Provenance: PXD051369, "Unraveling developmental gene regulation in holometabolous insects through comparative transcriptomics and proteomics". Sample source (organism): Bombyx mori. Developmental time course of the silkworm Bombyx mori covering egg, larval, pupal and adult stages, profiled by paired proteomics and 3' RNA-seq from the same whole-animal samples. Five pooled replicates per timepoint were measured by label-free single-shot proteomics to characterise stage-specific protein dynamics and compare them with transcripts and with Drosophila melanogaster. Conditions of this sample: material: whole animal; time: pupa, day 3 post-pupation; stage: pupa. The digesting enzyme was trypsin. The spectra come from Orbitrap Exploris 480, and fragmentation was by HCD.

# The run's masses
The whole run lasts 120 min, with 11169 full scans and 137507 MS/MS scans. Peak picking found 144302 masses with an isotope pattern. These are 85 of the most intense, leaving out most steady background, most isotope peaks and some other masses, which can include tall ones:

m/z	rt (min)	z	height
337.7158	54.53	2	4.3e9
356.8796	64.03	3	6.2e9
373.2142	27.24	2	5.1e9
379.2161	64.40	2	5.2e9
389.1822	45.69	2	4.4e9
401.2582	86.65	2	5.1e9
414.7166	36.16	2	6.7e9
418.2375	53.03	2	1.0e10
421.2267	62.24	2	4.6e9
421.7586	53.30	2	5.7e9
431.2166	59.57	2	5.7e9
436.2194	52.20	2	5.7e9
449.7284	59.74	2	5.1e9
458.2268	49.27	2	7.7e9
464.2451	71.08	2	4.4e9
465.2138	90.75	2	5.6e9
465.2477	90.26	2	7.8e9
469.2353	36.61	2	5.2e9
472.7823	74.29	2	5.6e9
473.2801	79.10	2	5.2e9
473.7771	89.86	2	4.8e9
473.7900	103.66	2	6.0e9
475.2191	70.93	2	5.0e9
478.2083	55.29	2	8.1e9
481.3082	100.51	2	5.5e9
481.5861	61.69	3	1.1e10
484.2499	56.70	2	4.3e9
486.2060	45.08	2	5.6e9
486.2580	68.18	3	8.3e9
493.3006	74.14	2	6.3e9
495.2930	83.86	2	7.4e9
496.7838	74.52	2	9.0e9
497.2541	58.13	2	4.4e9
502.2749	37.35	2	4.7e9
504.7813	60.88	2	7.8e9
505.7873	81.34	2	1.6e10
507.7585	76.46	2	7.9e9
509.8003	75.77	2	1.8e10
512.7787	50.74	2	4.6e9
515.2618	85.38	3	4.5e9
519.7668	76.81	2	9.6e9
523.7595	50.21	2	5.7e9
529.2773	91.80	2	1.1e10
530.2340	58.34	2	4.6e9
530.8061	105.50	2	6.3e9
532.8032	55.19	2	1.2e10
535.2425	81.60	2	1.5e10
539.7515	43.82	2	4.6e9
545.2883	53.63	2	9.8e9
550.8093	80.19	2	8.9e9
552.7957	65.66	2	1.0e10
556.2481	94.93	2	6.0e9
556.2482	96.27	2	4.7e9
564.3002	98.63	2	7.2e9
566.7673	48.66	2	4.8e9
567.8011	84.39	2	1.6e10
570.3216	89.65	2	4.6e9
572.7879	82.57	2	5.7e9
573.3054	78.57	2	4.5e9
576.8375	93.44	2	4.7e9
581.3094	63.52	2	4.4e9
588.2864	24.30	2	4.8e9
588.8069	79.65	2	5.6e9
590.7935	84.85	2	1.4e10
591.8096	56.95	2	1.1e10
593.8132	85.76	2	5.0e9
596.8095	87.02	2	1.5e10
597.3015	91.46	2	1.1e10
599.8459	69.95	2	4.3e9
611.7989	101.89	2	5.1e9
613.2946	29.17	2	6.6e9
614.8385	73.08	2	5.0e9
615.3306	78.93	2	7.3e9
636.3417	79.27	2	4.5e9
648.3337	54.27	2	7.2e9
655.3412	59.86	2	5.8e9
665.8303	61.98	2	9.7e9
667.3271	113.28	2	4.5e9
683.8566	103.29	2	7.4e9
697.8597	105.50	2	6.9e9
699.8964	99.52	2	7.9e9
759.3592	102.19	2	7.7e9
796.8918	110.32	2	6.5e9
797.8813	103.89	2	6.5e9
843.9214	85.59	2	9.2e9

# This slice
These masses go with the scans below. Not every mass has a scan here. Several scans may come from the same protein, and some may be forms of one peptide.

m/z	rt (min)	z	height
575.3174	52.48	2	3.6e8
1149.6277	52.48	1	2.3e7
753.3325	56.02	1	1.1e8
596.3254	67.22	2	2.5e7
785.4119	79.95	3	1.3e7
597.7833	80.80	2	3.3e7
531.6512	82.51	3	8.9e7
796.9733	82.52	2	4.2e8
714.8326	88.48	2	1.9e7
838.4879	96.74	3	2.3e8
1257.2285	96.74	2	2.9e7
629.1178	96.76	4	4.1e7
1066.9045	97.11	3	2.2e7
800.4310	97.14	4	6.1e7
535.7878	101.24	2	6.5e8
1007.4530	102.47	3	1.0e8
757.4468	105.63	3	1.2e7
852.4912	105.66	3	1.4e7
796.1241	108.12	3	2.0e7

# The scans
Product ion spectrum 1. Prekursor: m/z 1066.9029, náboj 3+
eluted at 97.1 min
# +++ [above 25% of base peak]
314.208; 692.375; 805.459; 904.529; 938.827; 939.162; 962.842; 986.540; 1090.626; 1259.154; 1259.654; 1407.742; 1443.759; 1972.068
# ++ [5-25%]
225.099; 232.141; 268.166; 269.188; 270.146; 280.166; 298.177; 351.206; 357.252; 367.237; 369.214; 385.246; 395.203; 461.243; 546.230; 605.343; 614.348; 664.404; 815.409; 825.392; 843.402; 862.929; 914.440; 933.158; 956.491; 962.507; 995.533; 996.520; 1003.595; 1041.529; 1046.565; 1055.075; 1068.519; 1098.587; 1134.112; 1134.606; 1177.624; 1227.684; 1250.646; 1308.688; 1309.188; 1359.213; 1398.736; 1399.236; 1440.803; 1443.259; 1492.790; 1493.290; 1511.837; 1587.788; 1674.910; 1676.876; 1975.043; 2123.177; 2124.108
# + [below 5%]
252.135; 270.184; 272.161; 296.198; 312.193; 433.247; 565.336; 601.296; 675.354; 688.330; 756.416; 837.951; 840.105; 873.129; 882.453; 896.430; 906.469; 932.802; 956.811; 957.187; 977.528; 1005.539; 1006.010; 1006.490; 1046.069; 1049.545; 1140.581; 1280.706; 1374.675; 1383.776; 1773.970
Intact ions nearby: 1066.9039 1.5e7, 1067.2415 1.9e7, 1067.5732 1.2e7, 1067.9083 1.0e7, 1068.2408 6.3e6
Peptide matches:
* TLVAPTVYSASHPTVYAGGVHSVVIPSLYGR [almost certain, 99%]
Annotated peaks:
- 225.099: internal SH
- 232.141: y_2
- 252.135: internal APT-H2O
- 268.166: internal VAP
- 270.146: internal APT
- 280.166: internal PTV-H2O
- 296.198: b_3-H2O
- 298.177: internal PTV
- 314.208: b_3
- 357.252: a_4
- 367.237: b_4-H2O
- 369.214: internal VAPT
- 385.246: b_4
- 395.203: y_3
- 461.243: internal PTVY
- 565.336: b_6-H2O
- 605.343: y_11-H2O++
- 614.348: y_11++
- 664.404: b_7-H2O
- 675.354: y_6-NH3
- 692.375: y_6
- 756.416: y_15++
- 805.459: y_7
- 837.951: y_16++
- 904.529: y_8
- 962.507: y_28+++
- 962.842: y_28+++ 13C
- 977.528: y_19-H2O++
- 986.540: y_19++
- 995.533: y_29+++
- 1003.595: y_9
- 1046.069: y_20-H2O++
- 1046.565: y_20-NH3++
- 1055.075: y_20++
- 1090.626: y_10
- 1098.587: y_21++
- 1134.112: y_22++
- 1134.606: y_22++ 13C
- 1177.624: y_23++
- 1227.684: y_11
- 1250.646: y_24-NH3++
- 1259.154: y_24++
- 1259.654: y_24++ 13C
- 1308.688: y_25++
- 1309.188: y_25++ 13C
- 1359.213: y_26++
- 1383.776: y_13
- 1398.736: y_27-H2O++
- 1399.236: y_27-NH3++
- 1407.742: y_27++
- 1440.803: y_14
- 1443.259: y_28++
- 1443.759: y_28++ 13C
- 1492.790: y_29++
- 1493.290: y_29++ 13C
- 1511.837: y_15
- 1674.910: y_16
- 1773.970: y_17
- 1972.068: y_19

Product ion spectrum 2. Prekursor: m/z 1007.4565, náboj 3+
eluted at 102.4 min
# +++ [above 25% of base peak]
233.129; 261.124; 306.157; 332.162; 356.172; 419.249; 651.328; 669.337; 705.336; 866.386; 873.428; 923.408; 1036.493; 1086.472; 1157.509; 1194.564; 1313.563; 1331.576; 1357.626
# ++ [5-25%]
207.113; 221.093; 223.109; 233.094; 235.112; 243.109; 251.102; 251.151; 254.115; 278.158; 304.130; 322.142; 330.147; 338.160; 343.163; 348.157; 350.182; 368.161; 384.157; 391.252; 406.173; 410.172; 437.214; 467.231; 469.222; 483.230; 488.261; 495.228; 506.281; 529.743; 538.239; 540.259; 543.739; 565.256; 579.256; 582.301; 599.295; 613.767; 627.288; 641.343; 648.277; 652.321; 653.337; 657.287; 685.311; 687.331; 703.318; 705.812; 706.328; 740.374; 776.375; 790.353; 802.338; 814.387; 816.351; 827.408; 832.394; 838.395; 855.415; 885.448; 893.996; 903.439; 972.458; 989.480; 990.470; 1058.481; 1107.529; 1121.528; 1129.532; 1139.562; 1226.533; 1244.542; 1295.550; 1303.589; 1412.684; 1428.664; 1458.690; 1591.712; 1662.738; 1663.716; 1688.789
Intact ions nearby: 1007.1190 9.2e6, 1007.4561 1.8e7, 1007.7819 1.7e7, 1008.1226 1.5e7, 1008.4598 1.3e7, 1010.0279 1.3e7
Peptide matches:
* AFHPSYYGYASSPYAYSAYPAHLSYW selected as M+1 [almost certain, 99%]
Annotated peaks:
- 221.093: internal YG
- 223.109: internal SY-CO
- 233.094: internal SY-H2O
- 233.129: internal PY-CO
- 251.102: internal SY
- 251.151: internal HL
- 261.124: internal PY
- 304.130: internal YAS-H2O
- 306.157: internal PAH
- 322.142: internal YAS
- 330.147: internal PSY-H2O
- 332.162: internal PYA
- 338.160: b_3-H2O
- 343.163: b_6-H2O++
- 348.157: internal PSY
- 356.172: b_3
- 368.161: y_2
- 384.157: internal YYG
- 437.214: y_7++
- 469.222: internal FHPS
- 495.228: internal PYAY
- 540.259: b_5
- 543.739: b_9++
- 579.256: b_10++
- 613.767: b_11-H2O++
- 657.287: b_12-H2O++
- 669.337: internal PAHLSY
- 685.311: b_6-H2O
- 687.331: y_5-H2O
- 703.318: b_6
- 705.336: y_5
- 705.812: b_13-H2O++
- 776.375: y_6
- 838.395: a_7
- 855.415: y_7-H2O
- 866.386: b_7
- 873.428: y_7
- 923.408: b_8
- 1036.493: y_8
- 1058.481: a_9
- 1086.472: b_9
- 1107.529: y_9
- 1157.509: b_10
- 1194.564: y_10
- 1226.533: b_22++
- 1244.542: b_11
- 1313.563: b_12-H2O
- 1331.576: b_12
- 1357.626: y_11
- 1428.664: y_12
- 1662.738: b_15
- 1688.789: y_14

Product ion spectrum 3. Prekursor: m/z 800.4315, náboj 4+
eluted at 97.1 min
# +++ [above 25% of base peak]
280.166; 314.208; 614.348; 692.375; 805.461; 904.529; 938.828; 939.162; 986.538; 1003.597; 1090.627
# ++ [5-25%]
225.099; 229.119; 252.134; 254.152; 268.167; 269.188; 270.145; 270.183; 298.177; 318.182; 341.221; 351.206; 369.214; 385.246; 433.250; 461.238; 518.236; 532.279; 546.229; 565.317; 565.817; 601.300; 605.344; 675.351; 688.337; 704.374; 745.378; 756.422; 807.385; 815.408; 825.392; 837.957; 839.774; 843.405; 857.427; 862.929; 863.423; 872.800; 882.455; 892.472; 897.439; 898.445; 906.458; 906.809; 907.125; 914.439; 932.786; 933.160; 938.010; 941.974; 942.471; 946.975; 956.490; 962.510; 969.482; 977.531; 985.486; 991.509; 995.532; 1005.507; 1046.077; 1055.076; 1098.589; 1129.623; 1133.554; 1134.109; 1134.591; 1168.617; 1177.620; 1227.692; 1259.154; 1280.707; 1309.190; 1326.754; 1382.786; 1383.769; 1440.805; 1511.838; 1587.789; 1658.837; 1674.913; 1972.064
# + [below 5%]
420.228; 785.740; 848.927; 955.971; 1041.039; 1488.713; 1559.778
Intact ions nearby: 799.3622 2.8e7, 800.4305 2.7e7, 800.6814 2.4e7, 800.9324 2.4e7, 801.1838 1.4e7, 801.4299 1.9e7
Same neutral mass as scan 1, at another charge and at about the same time. Recurring here: scan 1's y_19++, y_20++, y_21++, y_22++, y_23++, y_24++, y_28+++ and y_29+++.
Peptide matches:
* TLVAPTVYSASHPTVYAGGVHSVVIPSLYGR [almost certain, 99%]
Annotated peaks:
- 225.099: internal SH
- 252.134: internal APT-H2O
- 268.167: internal VAP
- 270.145: internal APT
- 280.166: internal PTV-H2O
- 298.177: internal PTV
- 314.208: b_3
- 369.214: internal VAPT
- 385.246: b_4
- 461.238: internal PTVY
- 532.279: internal PTVYA
- 605.344: y_11-H2O++
- 614.348: y_11++
- 675.351: y_6-NH3
- 692.375: y_6
- 704.374: b_14-H2O++
- 756.422: y_15++
- 805.461: y_7
- 837.957: y_16++
- 839.774: y_24+++
- 872.800: y_25+++
- 904.529: y_8
- 938.010: y_18++
- 938.828: y_27+++
- 939.162: y_27+++ 13C
- 962.510: y_28+++
- 977.531: y_19-H2O++
- 986.538: y_19++
- 995.532: y_29+++
- 1003.597: y_9
- 1046.077: y_20-H2O++
- 1055.076: y_20++
- 1090.627: y_10
- 1098.589: y_21++
- 1134.109: y_22++
- 1168.617: y_23-H2O++
- 1177.620: y_23++
- 1227.692: y_11
- 1259.154: y_24++
- 1326.754: y_12
- 1383.769: y_13
- 1440.805: y_14
- 1511.838: y_15
- 1674.913: y_16
- 1972.064: y_19

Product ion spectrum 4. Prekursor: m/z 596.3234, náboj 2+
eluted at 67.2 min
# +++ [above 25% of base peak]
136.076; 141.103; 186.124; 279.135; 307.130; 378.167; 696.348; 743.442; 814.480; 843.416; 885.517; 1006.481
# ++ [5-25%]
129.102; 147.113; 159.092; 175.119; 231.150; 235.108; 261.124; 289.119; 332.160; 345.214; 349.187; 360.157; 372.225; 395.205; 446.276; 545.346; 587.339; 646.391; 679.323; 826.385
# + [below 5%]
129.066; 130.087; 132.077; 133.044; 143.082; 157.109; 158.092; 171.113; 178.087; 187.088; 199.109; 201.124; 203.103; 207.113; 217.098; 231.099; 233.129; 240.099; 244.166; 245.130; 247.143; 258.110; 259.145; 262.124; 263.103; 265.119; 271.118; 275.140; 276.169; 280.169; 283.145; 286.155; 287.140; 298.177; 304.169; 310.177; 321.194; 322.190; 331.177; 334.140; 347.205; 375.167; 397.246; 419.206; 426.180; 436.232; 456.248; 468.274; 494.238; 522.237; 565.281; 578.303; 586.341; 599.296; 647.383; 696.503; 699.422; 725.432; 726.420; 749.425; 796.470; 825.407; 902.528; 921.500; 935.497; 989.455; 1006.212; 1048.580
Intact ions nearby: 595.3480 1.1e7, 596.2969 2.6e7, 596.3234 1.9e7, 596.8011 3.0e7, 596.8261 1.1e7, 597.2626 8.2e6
Peptide matches:
* (+42.01)-TYAAPTVVATR [more likely than not, 80%]
Annotated peaks:
- 136.076: immonium Y
- 143.082: internal AA
- 157.109: y_1-H2O
- 158.092: y_1-NH3
- 171.113: internal VA
- 175.119: y_1
- 199.109: internal PT
- 201.124: internal TV
- 207.113: internal YA-CO
- 235.108: internal YA
- 276.169: y_2
- 279.135: a_2
- 289.119: b_2-H2O
- 298.177: internal PTV
- 307.130: b_2
- 347.205: y_3
- 360.157: b_3-H2O
- 372.225: y_7++
- 378.167: b_3
- 397.246: internal PTVV
- 446.276: y_4
- 545.346: y_5
- 646.391: y_6
- 725.432: y_7-H2O
- 726.420: y_7-NH3
- 743.442: y_7
- 796.470: y_8-H2O
- 814.480: y_8
- 885.517: y_9
- 1048.580: y_10

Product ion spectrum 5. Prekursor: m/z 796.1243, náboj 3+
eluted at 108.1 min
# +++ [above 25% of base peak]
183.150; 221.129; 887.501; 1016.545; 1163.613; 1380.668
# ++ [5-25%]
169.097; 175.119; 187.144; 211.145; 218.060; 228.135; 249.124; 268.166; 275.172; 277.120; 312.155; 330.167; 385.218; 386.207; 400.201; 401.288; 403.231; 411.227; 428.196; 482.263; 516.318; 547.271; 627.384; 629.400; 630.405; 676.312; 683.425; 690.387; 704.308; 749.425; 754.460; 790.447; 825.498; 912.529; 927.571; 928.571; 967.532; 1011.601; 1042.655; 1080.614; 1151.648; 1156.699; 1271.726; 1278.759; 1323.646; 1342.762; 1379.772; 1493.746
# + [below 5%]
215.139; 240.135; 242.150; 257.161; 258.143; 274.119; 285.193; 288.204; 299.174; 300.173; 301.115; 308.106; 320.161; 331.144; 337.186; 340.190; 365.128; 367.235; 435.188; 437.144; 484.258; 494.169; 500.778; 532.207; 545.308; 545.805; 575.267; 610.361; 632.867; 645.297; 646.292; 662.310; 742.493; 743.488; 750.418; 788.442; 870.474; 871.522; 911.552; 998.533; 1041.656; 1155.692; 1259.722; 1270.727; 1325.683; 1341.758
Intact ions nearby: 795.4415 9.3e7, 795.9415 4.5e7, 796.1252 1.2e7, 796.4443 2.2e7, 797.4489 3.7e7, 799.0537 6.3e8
Peptide matches:
* DPVVAPAVVSTAPAVVSAAPAVVAAR selected as M+1 [highly likely, 90%]
Annotated peaks:
- 175.119: y_1
- 312.155: b_3
- 411.227: b_4
- 482.263: b_5
- 683.425: y_7
- 749.425: b_8
- 754.460: y_8
- 825.498: y_9
- 912.529: y_10
- 1011.601: y_11
- 1278.759: y_14

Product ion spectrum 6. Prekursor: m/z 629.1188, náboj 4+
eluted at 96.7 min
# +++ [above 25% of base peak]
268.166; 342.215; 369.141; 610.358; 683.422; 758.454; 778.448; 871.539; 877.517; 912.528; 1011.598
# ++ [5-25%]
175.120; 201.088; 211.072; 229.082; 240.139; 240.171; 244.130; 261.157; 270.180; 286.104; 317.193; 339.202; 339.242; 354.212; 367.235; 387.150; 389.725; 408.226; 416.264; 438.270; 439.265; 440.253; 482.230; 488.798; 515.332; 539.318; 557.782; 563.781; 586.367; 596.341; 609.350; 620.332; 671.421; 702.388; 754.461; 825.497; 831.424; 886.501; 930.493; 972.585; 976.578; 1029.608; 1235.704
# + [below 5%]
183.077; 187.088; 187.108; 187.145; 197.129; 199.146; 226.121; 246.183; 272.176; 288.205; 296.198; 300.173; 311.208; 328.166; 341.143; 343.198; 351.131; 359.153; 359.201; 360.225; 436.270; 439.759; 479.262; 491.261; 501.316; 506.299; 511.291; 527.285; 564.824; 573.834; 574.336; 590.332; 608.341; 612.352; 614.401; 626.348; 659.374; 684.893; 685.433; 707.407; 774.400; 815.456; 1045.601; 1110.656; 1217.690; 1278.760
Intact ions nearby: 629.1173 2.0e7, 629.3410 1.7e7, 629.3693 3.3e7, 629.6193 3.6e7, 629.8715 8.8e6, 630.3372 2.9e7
Peptide matches:
* KDPVVAPAVVSTAPAVVSAAPAVVAAR [almost certain, 99%]
Annotated peaks:
- 175.120: y_1
- 187.108: internal VS
- 197.129: internal PV
- 199.146: internal VV
- 226.121: b_2-H2O
- 244.130: b_2
- 261.157: b_5-H2O++
- 268.166: internal VAP
- 270.180: internal VVA
- 296.198: internal PVV
- 317.193: y_3
- 339.202: internal VAPA
- 342.215: y_7++
- 354.212: b_7++
- 367.235: internal PVVA
- 389.725: b_8++
- 416.264: y_4
- 438.270: internal PAVVA
- 439.265: b_9++
- 440.253: b_4
- 488.798: b_10++
- 506.299: y_11++
- 515.332: y_5
- 539.318: b_5
- 573.834: b_12-H2O++
- 574.336: b_12-H2O++ 13C
- 586.367: y_6
- 609.350: b_13-H2O++
- 610.358: b_6
- 683.422: y_7
- 707.407: b_7
- 754.461: y_8
- 778.448: b_8
- 825.497: y_9
- 877.517: b_9
- 912.528: y_10
- 976.578: b_10
- 1011.598: y_11
- 1045.601: b_11-H2O
- 1110.656: y_12
- 1217.690: b_13-H2O
- 1235.704: b_13
- 1278.760: y_14

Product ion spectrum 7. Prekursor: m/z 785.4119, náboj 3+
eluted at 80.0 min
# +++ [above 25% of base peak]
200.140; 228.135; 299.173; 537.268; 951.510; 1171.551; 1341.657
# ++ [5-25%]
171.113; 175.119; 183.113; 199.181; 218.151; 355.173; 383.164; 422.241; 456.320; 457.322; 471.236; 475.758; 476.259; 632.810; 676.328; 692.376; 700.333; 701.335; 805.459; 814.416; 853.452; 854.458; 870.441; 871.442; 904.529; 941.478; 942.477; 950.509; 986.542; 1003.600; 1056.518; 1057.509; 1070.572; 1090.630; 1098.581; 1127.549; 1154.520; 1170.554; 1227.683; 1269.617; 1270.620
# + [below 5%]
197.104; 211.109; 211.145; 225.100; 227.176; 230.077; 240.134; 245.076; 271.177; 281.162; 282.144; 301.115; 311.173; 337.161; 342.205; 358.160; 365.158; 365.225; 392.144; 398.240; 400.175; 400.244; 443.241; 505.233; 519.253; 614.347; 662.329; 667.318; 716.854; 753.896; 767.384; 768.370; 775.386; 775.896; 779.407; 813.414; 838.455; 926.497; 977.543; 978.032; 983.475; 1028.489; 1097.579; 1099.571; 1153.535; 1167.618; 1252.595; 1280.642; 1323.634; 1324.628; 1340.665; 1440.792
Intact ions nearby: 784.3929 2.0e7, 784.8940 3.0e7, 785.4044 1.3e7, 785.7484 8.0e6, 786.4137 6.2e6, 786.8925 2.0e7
Against scan 1, the neutral mass is about 844.47 Da lighter. Shared peaks include that scan's y_8, y_9, y_10, y_11, y_11++, y_14, y_19++ and y_21++.
Peptide matches:
* SASHPTVYAGGVHSVVIPSLYGR [almost certain, 99%]
Annotated peaks:
- 175.119: y_1
- 355.173: a_4
- 365.158: b_4-H2O
- 383.164: b_4
- 614.347: y_11++
- 632.810: b_13++
- 662.329: b_7-H2O
- 667.318: b_14-H2O++
- 676.328: b_14++
- 692.376: y_6
- 716.854: b_15-H2O++
- 775.386: b_16++
- 779.407: prec-H2O+++
- 805.459: y_7
- 871.442: b_18-H2O++
- 904.529: y_8
- 977.543: y_19-H2O++
- 978.032: y_19-NH3++
- 986.542: y_19++
- 1003.600: y_9
- 1028.489: b_11
- 1090.630: y_10
- 1098.581: y_21++
- 1127.549: b_12
- 1227.683: y_11
- 1440.792: y_14

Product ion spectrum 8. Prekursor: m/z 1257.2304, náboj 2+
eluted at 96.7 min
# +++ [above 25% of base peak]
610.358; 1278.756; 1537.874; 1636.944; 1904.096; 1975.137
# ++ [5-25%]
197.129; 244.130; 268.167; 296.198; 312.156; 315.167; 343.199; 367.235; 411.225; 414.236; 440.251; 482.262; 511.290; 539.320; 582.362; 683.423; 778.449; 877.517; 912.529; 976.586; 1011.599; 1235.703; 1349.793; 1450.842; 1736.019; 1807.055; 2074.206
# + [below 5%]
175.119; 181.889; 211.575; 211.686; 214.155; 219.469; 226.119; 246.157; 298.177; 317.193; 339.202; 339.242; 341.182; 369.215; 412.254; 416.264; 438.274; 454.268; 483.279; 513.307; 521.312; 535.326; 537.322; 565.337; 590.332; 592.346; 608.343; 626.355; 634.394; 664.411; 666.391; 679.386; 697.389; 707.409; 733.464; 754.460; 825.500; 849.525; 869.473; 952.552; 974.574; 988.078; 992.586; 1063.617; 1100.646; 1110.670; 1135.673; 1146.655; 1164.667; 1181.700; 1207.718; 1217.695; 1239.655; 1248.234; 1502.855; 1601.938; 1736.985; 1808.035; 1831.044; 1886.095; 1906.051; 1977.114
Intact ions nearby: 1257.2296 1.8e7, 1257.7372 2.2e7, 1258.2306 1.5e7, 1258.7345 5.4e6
The same neutral mass as scan 6, in a different charge state and at about the same time. Shared peaks include scan 6's y_4, y_7, y_8, y_9, y_10, y_11, y_12 and y_14.
Peptide matches:
* KDPVVAPAVVSTAPAVVSAAPAVVAAR [almost certain, 98%]
Annotated peaks:
- 175.119: y_1
- 197.129: internal PV
- 226.119: b_2-H2O
- 244.130: b_2
- 246.157: y_2
- 268.167: internal VAP
- 296.198: internal PVV
- 312.156: internal DPV
- 317.193: y_3
- 339.202: internal VAPA
- 341.182: b_3
- 367.235: internal PVVA
- 411.225: internal DPVV
- 412.254: a_4
- 416.264: y_4
- 438.274: internal PAVVA
- 440.251: b_4
- 454.268: internal PAVVS
- 521.312: b_5-H2O
- 535.326: internal PVVAPA
- 539.320: b_5
- 582.362: a_6
- 592.346: b_6-H2O
- 610.358: b_6
- 666.391: y_7-NH3
- 683.423: y_7
- 707.409: b_7
- 754.460: y_8
- 778.449: b_8
- 825.500: y_9
- 849.525: a_9
- 877.517: b_9
- 912.529: y_10
- 952.552: y_21++
- 976.586: b_10
- 988.078: y_22++
- 1011.599: y_11
- 1063.617: b_11
- 1110.670: y_12
- 1135.673: y_25++
- 1146.655: b_12-H2O
- 1164.667: b_12
- 1181.700: y_13
- 1217.695: b_13-H2O
- 1235.703: b_13
- 1248.234: prec-H2O++
- 1278.756: y_14
- 1349.793: y_15
- 1450.842: y_16
- 1502.855: b_16
- 1537.874: y_17
- 1601.938: b_17
- 1636.944: y_18
- 1736.019: y_19
- 1807.055: y_20
- 1831.044: b_20
- 1886.095: y_21-H2O
- 1904.096: y_21
- 1975.137: y_22
- 2074.206: y_23

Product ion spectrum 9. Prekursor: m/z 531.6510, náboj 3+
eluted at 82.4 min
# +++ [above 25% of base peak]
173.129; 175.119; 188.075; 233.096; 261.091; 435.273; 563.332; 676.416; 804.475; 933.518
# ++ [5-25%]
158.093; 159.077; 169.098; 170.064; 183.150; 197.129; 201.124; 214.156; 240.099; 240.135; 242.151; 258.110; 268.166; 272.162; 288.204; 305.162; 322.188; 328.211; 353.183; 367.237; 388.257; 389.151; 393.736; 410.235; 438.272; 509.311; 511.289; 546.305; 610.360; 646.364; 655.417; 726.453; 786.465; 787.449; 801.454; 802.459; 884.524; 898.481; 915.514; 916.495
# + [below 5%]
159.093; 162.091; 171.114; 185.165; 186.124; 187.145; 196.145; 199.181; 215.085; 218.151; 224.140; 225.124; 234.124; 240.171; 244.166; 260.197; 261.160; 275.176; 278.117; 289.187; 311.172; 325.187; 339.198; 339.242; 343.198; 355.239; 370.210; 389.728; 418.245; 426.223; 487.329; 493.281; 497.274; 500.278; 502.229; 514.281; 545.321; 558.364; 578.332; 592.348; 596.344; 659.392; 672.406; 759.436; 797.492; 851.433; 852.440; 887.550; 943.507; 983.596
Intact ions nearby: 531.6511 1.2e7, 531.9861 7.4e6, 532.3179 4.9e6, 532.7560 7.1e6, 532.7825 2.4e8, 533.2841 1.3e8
Peptide matches:
* TVAAPAVVSAAPAVVAAK [almost certain, 99%]
Annotated peaks:
- 173.129: a_2
- 201.124: b_2
- 218.151: y_2
- 244.166: y_5++
- 272.162: b_3
- 289.187: y_3
- 325.187: b_4-H2O
- 328.211: y_7++
- 343.198: b_4
- 388.257: y_4
- 487.329: y_5
- 493.281: b_6-H2O
- 511.289: b_6
- 558.364: y_6
- 592.348: b_7-H2O
- 610.360: b_7
- 655.417: y_7
- 726.453: y_8
- 797.492: y_9
- 884.524: y_10
- 983.596: y_11

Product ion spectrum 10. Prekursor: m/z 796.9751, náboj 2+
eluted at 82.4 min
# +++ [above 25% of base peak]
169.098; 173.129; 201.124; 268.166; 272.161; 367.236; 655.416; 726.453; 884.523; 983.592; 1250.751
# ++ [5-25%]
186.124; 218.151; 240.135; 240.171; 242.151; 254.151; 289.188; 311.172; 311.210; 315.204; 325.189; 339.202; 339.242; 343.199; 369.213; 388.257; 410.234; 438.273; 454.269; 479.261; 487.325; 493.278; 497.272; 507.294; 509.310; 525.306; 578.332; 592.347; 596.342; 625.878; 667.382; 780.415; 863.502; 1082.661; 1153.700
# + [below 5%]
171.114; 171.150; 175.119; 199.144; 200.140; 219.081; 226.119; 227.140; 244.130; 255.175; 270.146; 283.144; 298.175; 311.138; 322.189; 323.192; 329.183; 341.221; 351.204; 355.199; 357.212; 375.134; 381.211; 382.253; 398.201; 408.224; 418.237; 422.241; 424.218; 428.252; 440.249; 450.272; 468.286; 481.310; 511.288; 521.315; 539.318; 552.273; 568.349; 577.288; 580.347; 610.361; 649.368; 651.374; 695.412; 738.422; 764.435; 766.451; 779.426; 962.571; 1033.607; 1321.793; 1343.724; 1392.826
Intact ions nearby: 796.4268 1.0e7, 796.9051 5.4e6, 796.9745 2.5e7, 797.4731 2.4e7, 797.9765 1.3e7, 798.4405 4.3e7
The same neutral mass as scan 9, in a different charge state and at about the same time. Shared peaks include that scan's y_2, y_3, y_4, y_5, y_7, y_8, y_10 and y_11.
Peptide matches:
* TVAAPAVVSAAPAVVAAK [almost certain, 99%]
Annotated peaks:
- 169.098: internal AP
- 171.114: internal VA
- 171.150: internal VV-CO
- 173.129: a_2
- 199.144: internal VV
- 200.140: y_2-H2O
- 201.124: b_2
- 218.151: y_2
- 240.135: internal AAP
- 242.151: internal VAA
- 254.151: b_3-H2O
- 268.166: internal PAV
- 272.161: b_3
- 289.188: y_3
- 311.172: internal AAPA
- 315.204: a_4
- 325.189: b_4-H2O
- 329.183: internal VSAA
- 339.202: internal VAAP
- 341.221: internal AVVA
- 343.199: b_4
- 357.212: internal AVVS
- 367.236: internal PAVV
- 388.257: y_4
- 422.241: b_5-H2O
- 438.273: internal PAVVA
- 440.249: b_5
- 454.269: internal PAVVS
- 487.325: y_5
- 493.278: b_6-H2O
- 509.310: internal PAVVAA
- 511.288: b_6
- 525.306: internal PAVVSA
- 568.349: y_13-H2O++
- 592.347: b_7-H2O
- 610.361: b_7
- 625.878: y_14++
- 655.416: y_7
- 726.453: y_8
- 884.523: y_10
- 983.592: y_11
- 1082.661: y_12
- 1153.700: y_13
- 1250.751: y_14
- 1321.793: y_15
- 1392.826: y_16

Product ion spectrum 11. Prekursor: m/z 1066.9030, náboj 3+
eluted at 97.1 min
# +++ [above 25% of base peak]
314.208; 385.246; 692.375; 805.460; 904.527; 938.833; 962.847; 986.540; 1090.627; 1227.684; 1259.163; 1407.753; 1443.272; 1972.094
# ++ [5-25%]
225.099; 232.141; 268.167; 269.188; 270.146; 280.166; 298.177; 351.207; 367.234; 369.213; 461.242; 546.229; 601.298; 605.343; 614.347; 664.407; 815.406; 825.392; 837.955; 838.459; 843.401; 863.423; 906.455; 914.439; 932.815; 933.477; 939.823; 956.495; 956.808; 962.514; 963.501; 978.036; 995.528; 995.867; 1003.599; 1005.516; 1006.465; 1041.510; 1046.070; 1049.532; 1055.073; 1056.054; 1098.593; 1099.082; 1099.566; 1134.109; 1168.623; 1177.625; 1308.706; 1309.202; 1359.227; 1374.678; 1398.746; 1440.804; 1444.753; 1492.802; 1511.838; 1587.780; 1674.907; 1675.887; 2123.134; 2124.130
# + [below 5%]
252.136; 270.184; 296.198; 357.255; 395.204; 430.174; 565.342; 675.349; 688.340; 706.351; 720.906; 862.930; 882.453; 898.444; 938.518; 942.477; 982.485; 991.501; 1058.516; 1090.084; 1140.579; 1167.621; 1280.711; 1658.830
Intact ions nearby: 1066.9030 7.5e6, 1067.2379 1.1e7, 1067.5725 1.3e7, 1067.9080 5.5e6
The same precursor as scan 1 and at about the same time. The peaks in common include scan 1's y_24++, y_25++, y_26++, y_27++, y_28++, y_28+++, y_29++ and y_29+++.
Peptide matches:
* TLVAPTVYSASHPTVYAGGVHSVVIPSLYGR [almost certain, 99%]
Annotated peaks:
- 225.099: internal SH
- 232.141: y_2
- 252.136: internal APT-H2O
- 268.167: internal VAP
- 270.146: internal APT
- 280.166: internal PTV-H2O
- 296.198: b_3-H2O
- 298.177: internal PTV
- 314.208: b_3
- 357.255: a_4
- 367.234: b_4-H2O
- 369.213: internal VAPT
- 385.246: b_4
- 395.204: y_3
- 461.242: internal PTVY
- 565.342: b_6-H2O
- 605.343: y_11-H2O++
- 614.347: y_11++
- 664.407: b_7-H2O
- 675.349: y_6-NH3
- 692.375: y_6
- 720.906: y_14++
- 805.460: y_7
- 837.955: y_16++
- 838.459: y_16++ 13C
- 904.527: y_8
- 962.514: y_28+++
- 962.847: y_28+++ 13C
- 978.036: y_19-NH3++
- 986.540: y_19++
- 995.528: y_29+++
- 995.867: y_29+++ 13C
- 1003.599: y_9
- 1046.070: y_20-H2O++
- 1055.073: y_20++
- 1090.084: y_21-NH3++
- 1090.627: y_10
- 1098.593: y_21++
- 1134.109: y_22++
- 1168.623: y_23-H2O++
- 1177.625: y_23++
- 1227.684: y_11
- 1259.163: y_24++
- 1308.706: y_25++
- 1309.202: y_25++ 13C
- 1359.227: y_26++
- 1398.746: y_27-H2O++
- 1407.753: y_27++
- 1440.804: y_14
- 1443.272: y_28++
- 1492.802: y_29++
- 1511.838: y_15
- 1674.907: y_16
- 1972.094: y_19

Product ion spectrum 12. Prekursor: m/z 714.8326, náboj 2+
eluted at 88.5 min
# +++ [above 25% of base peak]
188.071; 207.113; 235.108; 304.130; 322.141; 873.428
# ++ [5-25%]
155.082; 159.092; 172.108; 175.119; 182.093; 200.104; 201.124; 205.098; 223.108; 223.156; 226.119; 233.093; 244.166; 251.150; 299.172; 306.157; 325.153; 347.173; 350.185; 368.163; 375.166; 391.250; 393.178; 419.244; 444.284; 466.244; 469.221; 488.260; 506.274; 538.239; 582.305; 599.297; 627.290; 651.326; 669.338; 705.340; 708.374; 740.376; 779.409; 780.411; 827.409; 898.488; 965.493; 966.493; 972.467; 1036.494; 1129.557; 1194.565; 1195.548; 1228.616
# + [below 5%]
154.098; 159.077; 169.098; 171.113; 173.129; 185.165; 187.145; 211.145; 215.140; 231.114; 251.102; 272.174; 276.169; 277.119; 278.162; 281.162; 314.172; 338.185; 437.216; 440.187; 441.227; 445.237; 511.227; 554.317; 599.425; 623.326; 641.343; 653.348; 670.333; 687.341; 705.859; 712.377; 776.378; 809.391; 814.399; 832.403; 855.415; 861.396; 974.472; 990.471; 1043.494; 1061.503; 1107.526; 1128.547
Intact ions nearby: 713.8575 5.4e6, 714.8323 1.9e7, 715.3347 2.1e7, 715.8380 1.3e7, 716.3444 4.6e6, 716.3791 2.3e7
Peptide matches:
* AYSAYPAHLSYW [almost certain, 99%]
Annotated peaks:
- 159.077: internal SA
- 159.092: immonium W
- 169.098: internal PA
- 173.129: internal LS-CO
- 201.124: internal LS
- 205.098: y_1
- 207.113: a_2
- 223.108: internal YS-CO
- 223.156: internal HL-CO
- 233.093: internal YS-H2O
- 235.108: b_2
- 251.102: internal YS
- 251.150: internal HL
- 304.130: b_3-H2O
- 306.157: internal PAH
- 322.141: b_3
- 338.185: internal HLS
- 368.163: y_2
- 375.166: b_4-H2O
- 393.178: b_4
- 419.244: internal PAHL
- 437.216: y_7++
- 469.221: internal YPAH
- 506.274: internal PAHLS
- 538.239: b_5-H2O
- 669.338: internal PAHLSY
- 705.340: y_5
- 776.378: y_6
- 855.415: y_7-H2O
- 861.396: b_8
- 873.428: y_7
- 974.472: b_9
- 1036.494: y_8
- 1043.494: b_10-H2O
- 1061.503: b_10
- 1107.526: y_9
- 1194.565: y_10

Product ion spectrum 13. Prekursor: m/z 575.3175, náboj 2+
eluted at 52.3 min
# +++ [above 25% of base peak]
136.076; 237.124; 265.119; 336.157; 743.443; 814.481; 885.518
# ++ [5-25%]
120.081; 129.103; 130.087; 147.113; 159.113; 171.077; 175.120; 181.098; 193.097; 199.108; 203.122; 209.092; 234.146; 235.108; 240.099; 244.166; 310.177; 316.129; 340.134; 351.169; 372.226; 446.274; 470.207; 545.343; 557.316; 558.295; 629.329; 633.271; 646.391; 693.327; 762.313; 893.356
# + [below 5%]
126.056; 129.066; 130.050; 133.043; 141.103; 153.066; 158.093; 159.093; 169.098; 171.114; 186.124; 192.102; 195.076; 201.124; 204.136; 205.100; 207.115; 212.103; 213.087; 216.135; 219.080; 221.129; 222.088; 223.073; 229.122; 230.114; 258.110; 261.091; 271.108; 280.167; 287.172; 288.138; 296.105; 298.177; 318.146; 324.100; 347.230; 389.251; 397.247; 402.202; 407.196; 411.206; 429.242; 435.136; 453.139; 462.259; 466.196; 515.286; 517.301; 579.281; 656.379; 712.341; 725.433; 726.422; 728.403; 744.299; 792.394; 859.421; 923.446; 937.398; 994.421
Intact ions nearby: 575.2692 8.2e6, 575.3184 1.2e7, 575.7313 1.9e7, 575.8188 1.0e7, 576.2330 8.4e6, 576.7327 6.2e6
Peptide matches:
* TYAAPTVVATR [almost certain, 99%]
Annotated peaks:
- 136.076: immonium Y
- 141.103: internal AP-CO
- 158.093: y_1-NH3
- 169.098: internal AP
- 171.114: internal VA
- 175.120: y_1
- 181.098: internal PT-H2O
- 199.108: internal PT
- 201.124: internal TV
- 207.115: internal YA-CO
- 235.108: internal YA
- 237.124: a_2
- 265.119: b_2
- 280.167: internal PTV-H2O
- 298.177: internal PTV
- 318.146: b_3-H2O
- 336.157: b_3
- 372.226: y_7++
- 397.247: internal PTVV
- 407.196: b_4
- 446.274: y_4
- 545.343: y_5
- 646.391: y_6
- 725.433: y_7-H2O
- 726.422: y_7-NH3
- 743.443: y_7
- 814.481: y_8
- 885.518: y_9

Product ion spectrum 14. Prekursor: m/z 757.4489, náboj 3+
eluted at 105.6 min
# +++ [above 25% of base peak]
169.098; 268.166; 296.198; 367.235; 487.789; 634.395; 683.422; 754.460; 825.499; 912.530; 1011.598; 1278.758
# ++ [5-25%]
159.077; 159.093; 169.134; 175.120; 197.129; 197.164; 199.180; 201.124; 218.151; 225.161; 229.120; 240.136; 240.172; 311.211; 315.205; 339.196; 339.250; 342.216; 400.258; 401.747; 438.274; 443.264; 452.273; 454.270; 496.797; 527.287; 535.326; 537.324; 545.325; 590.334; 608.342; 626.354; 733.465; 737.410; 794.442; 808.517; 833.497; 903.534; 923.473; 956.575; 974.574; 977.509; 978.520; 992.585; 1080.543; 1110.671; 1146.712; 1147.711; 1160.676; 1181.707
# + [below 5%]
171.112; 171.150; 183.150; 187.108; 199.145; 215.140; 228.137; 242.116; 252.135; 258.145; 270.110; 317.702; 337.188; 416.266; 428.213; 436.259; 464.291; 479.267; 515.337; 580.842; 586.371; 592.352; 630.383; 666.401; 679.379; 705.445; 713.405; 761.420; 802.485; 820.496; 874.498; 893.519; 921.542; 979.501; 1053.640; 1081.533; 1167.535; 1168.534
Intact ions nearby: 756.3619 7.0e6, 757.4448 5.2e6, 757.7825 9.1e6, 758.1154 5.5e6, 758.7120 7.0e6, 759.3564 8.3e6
Relative to scan 6, the neutral mass is about 243.12 Da lighter. Recurring here: scan 6's y_7, y_7++, y_8, y_9, y_10, y_11, y_12 and y_14. Shifted by that mass: that scan's b_4 to 197.129 (b_2 here), b_5 to 296.198 (b_3 here), b_6 to 367.235 (b_4 here), b_7 to 464.291 (b_5 here), b_8 to 535.326 (b_6 here).
Peptide matches:
* PVVAPAVVSTAPAVVSAAPAVVAAR [almost certain, 99%]
Annotated peaks:
- 159.077: internal SA
- 169.098: internal AP
- 169.134: a_2
- 171.112: internal VA
- 171.150: internal VV-CO
- 175.120: y_1
- 187.108: internal VS
- 197.129: b_2
- 199.145: internal VV
- 240.136: internal APA
- 258.145: internal VSA
- 268.166: internal VAP
- 296.198: b_3
- 342.216: y_7++
- 367.235: b_4
- 416.266: y_4
- 438.274: internal PAVVA
- 454.270: internal PAVVS
- 464.291: b_5
- 515.337: y_5
- 535.326: b_6
- 586.371: y_6
- 634.395: b_7
- 666.401: y_7-NH3
- 683.422: y_7
- 733.465: b_8
- 754.460: y_8
- 802.485: b_9-H2O
- 820.496: b_9
- 825.499: y_9
- 903.534: b_10-H2O
- 912.530: y_10
- 921.542: b_10
- 974.574: b_11-H2O
- 992.585: b_11
- 1011.598: y_11
- 1110.671: y_12
- 1160.676: b_13
- 1181.707: y_13
- 1278.758: y_14

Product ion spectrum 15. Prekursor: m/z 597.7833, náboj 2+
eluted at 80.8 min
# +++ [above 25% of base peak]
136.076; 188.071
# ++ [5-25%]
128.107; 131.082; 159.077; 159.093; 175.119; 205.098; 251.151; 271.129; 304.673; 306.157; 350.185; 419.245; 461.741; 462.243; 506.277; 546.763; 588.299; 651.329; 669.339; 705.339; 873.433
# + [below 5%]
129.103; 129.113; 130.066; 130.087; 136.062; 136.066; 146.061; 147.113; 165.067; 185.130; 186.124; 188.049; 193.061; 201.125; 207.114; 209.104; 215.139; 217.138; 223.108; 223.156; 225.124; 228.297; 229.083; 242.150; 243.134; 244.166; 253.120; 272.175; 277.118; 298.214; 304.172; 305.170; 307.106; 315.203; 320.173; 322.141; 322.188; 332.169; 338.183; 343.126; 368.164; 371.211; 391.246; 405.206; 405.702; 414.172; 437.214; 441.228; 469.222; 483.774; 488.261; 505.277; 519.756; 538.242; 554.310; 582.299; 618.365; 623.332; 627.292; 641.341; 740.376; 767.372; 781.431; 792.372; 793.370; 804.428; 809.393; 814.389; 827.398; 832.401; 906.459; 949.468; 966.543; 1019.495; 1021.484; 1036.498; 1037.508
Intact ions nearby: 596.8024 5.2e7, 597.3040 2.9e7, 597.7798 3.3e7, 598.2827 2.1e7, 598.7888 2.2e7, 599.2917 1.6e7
Compared with scan 12, this peptide measures about 234.10 Da lighter. Recurring here: that scan's y_1, y_2, y_5, y_7, y_7++ and y_8. Shifted by that mass: scan 12's b_4 to 159.077 (b_2 here), b_8 to 627.292 (b_6 here), b_9 to 740.376 (b_7 here), b_10 to 827.398 (b_8 here).
Peptide matches:
* SAYPAHLSYW [more likely than not, 80%]
Annotated peaks:
- 131.082: a_2
- 136.076: immonium Y
- 159.077: b_2
- 159.093: immonium W
- 205.098: y_1
- 306.157: internal PAH
- 320.173: internal HLS-H2O
- 322.141: b_3
- 322.188: internal AHL
- 338.183: internal HLS
- 368.164: y_2
- 405.206: b_8-H2O++
- 419.245: internal PAHL
- 437.214: y_7++
- 469.222: internal YPAH
- 506.277: internal PAHLS
- 627.292: b_6
- 669.339: internal PAHLSY
- 705.339: y_5
- 740.376: b_7
- 809.393: b_8-H2O
- 827.398: b_8
- 873.433: y_7
- 1036.498: y_8

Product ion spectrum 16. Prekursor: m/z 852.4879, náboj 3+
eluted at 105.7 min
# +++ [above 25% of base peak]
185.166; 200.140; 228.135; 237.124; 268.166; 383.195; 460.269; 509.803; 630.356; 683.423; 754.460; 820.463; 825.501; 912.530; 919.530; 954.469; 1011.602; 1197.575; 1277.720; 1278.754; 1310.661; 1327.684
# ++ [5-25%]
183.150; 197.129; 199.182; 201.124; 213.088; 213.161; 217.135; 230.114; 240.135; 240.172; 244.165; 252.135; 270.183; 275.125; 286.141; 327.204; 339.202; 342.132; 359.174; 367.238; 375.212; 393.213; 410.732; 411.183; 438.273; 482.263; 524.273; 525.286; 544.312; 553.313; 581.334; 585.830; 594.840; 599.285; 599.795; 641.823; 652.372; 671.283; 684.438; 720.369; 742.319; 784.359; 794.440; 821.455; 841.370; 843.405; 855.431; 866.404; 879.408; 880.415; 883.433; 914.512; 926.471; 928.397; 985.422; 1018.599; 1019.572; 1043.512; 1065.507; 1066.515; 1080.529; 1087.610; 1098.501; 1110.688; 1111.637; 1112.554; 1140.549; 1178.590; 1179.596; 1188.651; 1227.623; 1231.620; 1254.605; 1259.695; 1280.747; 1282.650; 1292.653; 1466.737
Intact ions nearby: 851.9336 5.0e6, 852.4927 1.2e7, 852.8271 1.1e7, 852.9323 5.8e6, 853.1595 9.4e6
Peptide matches:
* (+42.01)-KDPVVAPAVVSTAPAVVSAAPAVVAAR [less likely, 35%]
* K(+42.01)DPVVAPAVVSTAPAVVSAAPAVVAAR [less likely, 20%]
Annotated peaks for the leading candidate:
- 197.129: internal PV
- 213.088: internal DP
- 230.114: internal SAA
- 240.135: internal APA
- 268.166: internal VAP
- 270.183: internal VVA
- 286.141: b_2
- 339.202: internal VAPA
- 367.238: internal PVVA
- 375.212: b_7++
- 383.195: b_3
- 410.732: b_8++
- 438.273: internal PAVVA
- 460.269: b_9++
- 482.263: b_4
- 509.803: b_10++
- 544.312: b_11-H2O++
- 553.313: b_11++
- 581.334: b_5
- 594.840: b_12-H2O++
- 630.356: b_13-H2O++
- 652.372: b_6
- 683.423: y_7
- 754.460: y_8
- 820.463: b_8
- 825.501: y_9
- 912.530: y_10
- 919.530: b_9
- 1011.602: y_11
- 1018.599: b_10
- 1087.610: b_11-H2O
- 1111.637: b_24-NH3++
- 1259.695: b_13-H2O
- 1277.720: b_13
- 1278.754: y_14

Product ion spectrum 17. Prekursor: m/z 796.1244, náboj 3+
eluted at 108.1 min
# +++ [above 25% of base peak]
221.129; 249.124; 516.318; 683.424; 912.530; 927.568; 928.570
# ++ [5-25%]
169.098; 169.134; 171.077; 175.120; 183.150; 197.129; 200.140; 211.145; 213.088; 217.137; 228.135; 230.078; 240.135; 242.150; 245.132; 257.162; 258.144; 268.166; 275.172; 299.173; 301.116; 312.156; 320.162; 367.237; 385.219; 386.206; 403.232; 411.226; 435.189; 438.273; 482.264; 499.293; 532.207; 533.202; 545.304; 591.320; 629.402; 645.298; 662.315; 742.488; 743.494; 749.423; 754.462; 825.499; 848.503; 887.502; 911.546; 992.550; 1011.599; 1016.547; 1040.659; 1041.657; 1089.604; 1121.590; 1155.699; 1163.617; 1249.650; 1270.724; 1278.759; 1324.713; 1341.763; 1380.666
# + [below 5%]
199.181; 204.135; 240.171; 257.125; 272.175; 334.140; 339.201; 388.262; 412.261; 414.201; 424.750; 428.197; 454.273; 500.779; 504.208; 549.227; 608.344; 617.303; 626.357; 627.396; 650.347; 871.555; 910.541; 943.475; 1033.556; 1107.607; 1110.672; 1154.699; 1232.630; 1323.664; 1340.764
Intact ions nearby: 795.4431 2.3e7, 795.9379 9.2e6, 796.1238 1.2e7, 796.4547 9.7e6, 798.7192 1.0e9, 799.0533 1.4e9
Peptide matches:
* DPVVAPAVVSTAPAVVSAAPAVVAAR selected as M+1 [almost certain, 99%]
Annotated peaks:
- 175.120: y_1
- 213.088: b_2
- 240.135: internal APA
- 242.150: internal VAA
- 258.144: internal VSA
- 268.166: internal VAP
- 312.156: b_3
- 367.237: internal PVVA
- 411.226: b_4
- 438.273: internal PAVVA
- 482.264: b_5
- 683.424: y_7
- 749.423: b_8
- 754.462: y_8
- 825.499: y_9
- 912.530: y_10
- 1011.599: y_11
- 1089.604: b_12-H2O
- 1107.607: b_12
- 1110.672: y_12
- 1278.759: y_14

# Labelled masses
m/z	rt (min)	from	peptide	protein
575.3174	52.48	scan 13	TYAAPTVVATR	BmorCPR59
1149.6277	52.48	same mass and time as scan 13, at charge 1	TYAAPTVVATR	BmorCPR59
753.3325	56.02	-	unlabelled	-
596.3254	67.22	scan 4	(+42.01)-TYAAPTVVATR (uncertain)	BmorCPR59, if the peptide is right
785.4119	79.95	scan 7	SASHPTVYAGGVHSVVIPSLYGR	BmorCPR59
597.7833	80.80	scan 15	SAYPAHLSYW (uncertain)	BmorCPR59, if the peptide is right
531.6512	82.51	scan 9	TVAAPAVVSAAPAVVAAK	BmorCPR59
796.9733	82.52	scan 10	TVAAPAVVSAAPAVVAAK	BmorCPR59
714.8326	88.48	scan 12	AYSAYPAHLSYW	BmorCPR59
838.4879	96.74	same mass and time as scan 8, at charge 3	KDPVVAPAVVSTAPAVVSAAPAVVAAR	BmorCPR59
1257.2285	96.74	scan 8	KDPVVAPAVVSTAPAVVSAAPAVVAAR	BmorCPR59
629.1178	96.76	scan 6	KDPVVAPAVVSTAPAVVSAAPAVVAAR	BmorCPR59
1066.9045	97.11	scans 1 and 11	TLVAPTVYSASHPTVYAGGVHSVVIPSLYGR	BmorCPR59
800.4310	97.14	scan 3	TLVAPTVYSASHPTVYAGGVHSVVIPSLYGR	BmorCPR59
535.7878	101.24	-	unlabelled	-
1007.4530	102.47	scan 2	AFHPSYYGYASSPYAYSAYPAHLSYW selected as M+1	BmorCPR59
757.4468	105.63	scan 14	PVVAPAVVSTAPAVVSAAPAVVAAR	BmorCPR59
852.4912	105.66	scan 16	(+42.01)-KDPVVAPAVVSTAPAVVSAAPAVVAAR (only a guess)	BmorCPR59, if the peptide is right
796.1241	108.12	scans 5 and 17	DPVVAPAVVSTAPAVVSAAPAVVAAR selected as M+1	BmorCPR59

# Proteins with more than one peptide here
- Scans 1, 2, 3, 5, 6, 7, 8, 9, 10, 11, 12, 13, 14 and 17: 9 peptides of Putative cuticle protein (BmorCPR59, C0H6Q1). These scans cover residues 91-203 of its 203 residues. Scans 4, 15 and 16 may belong here too.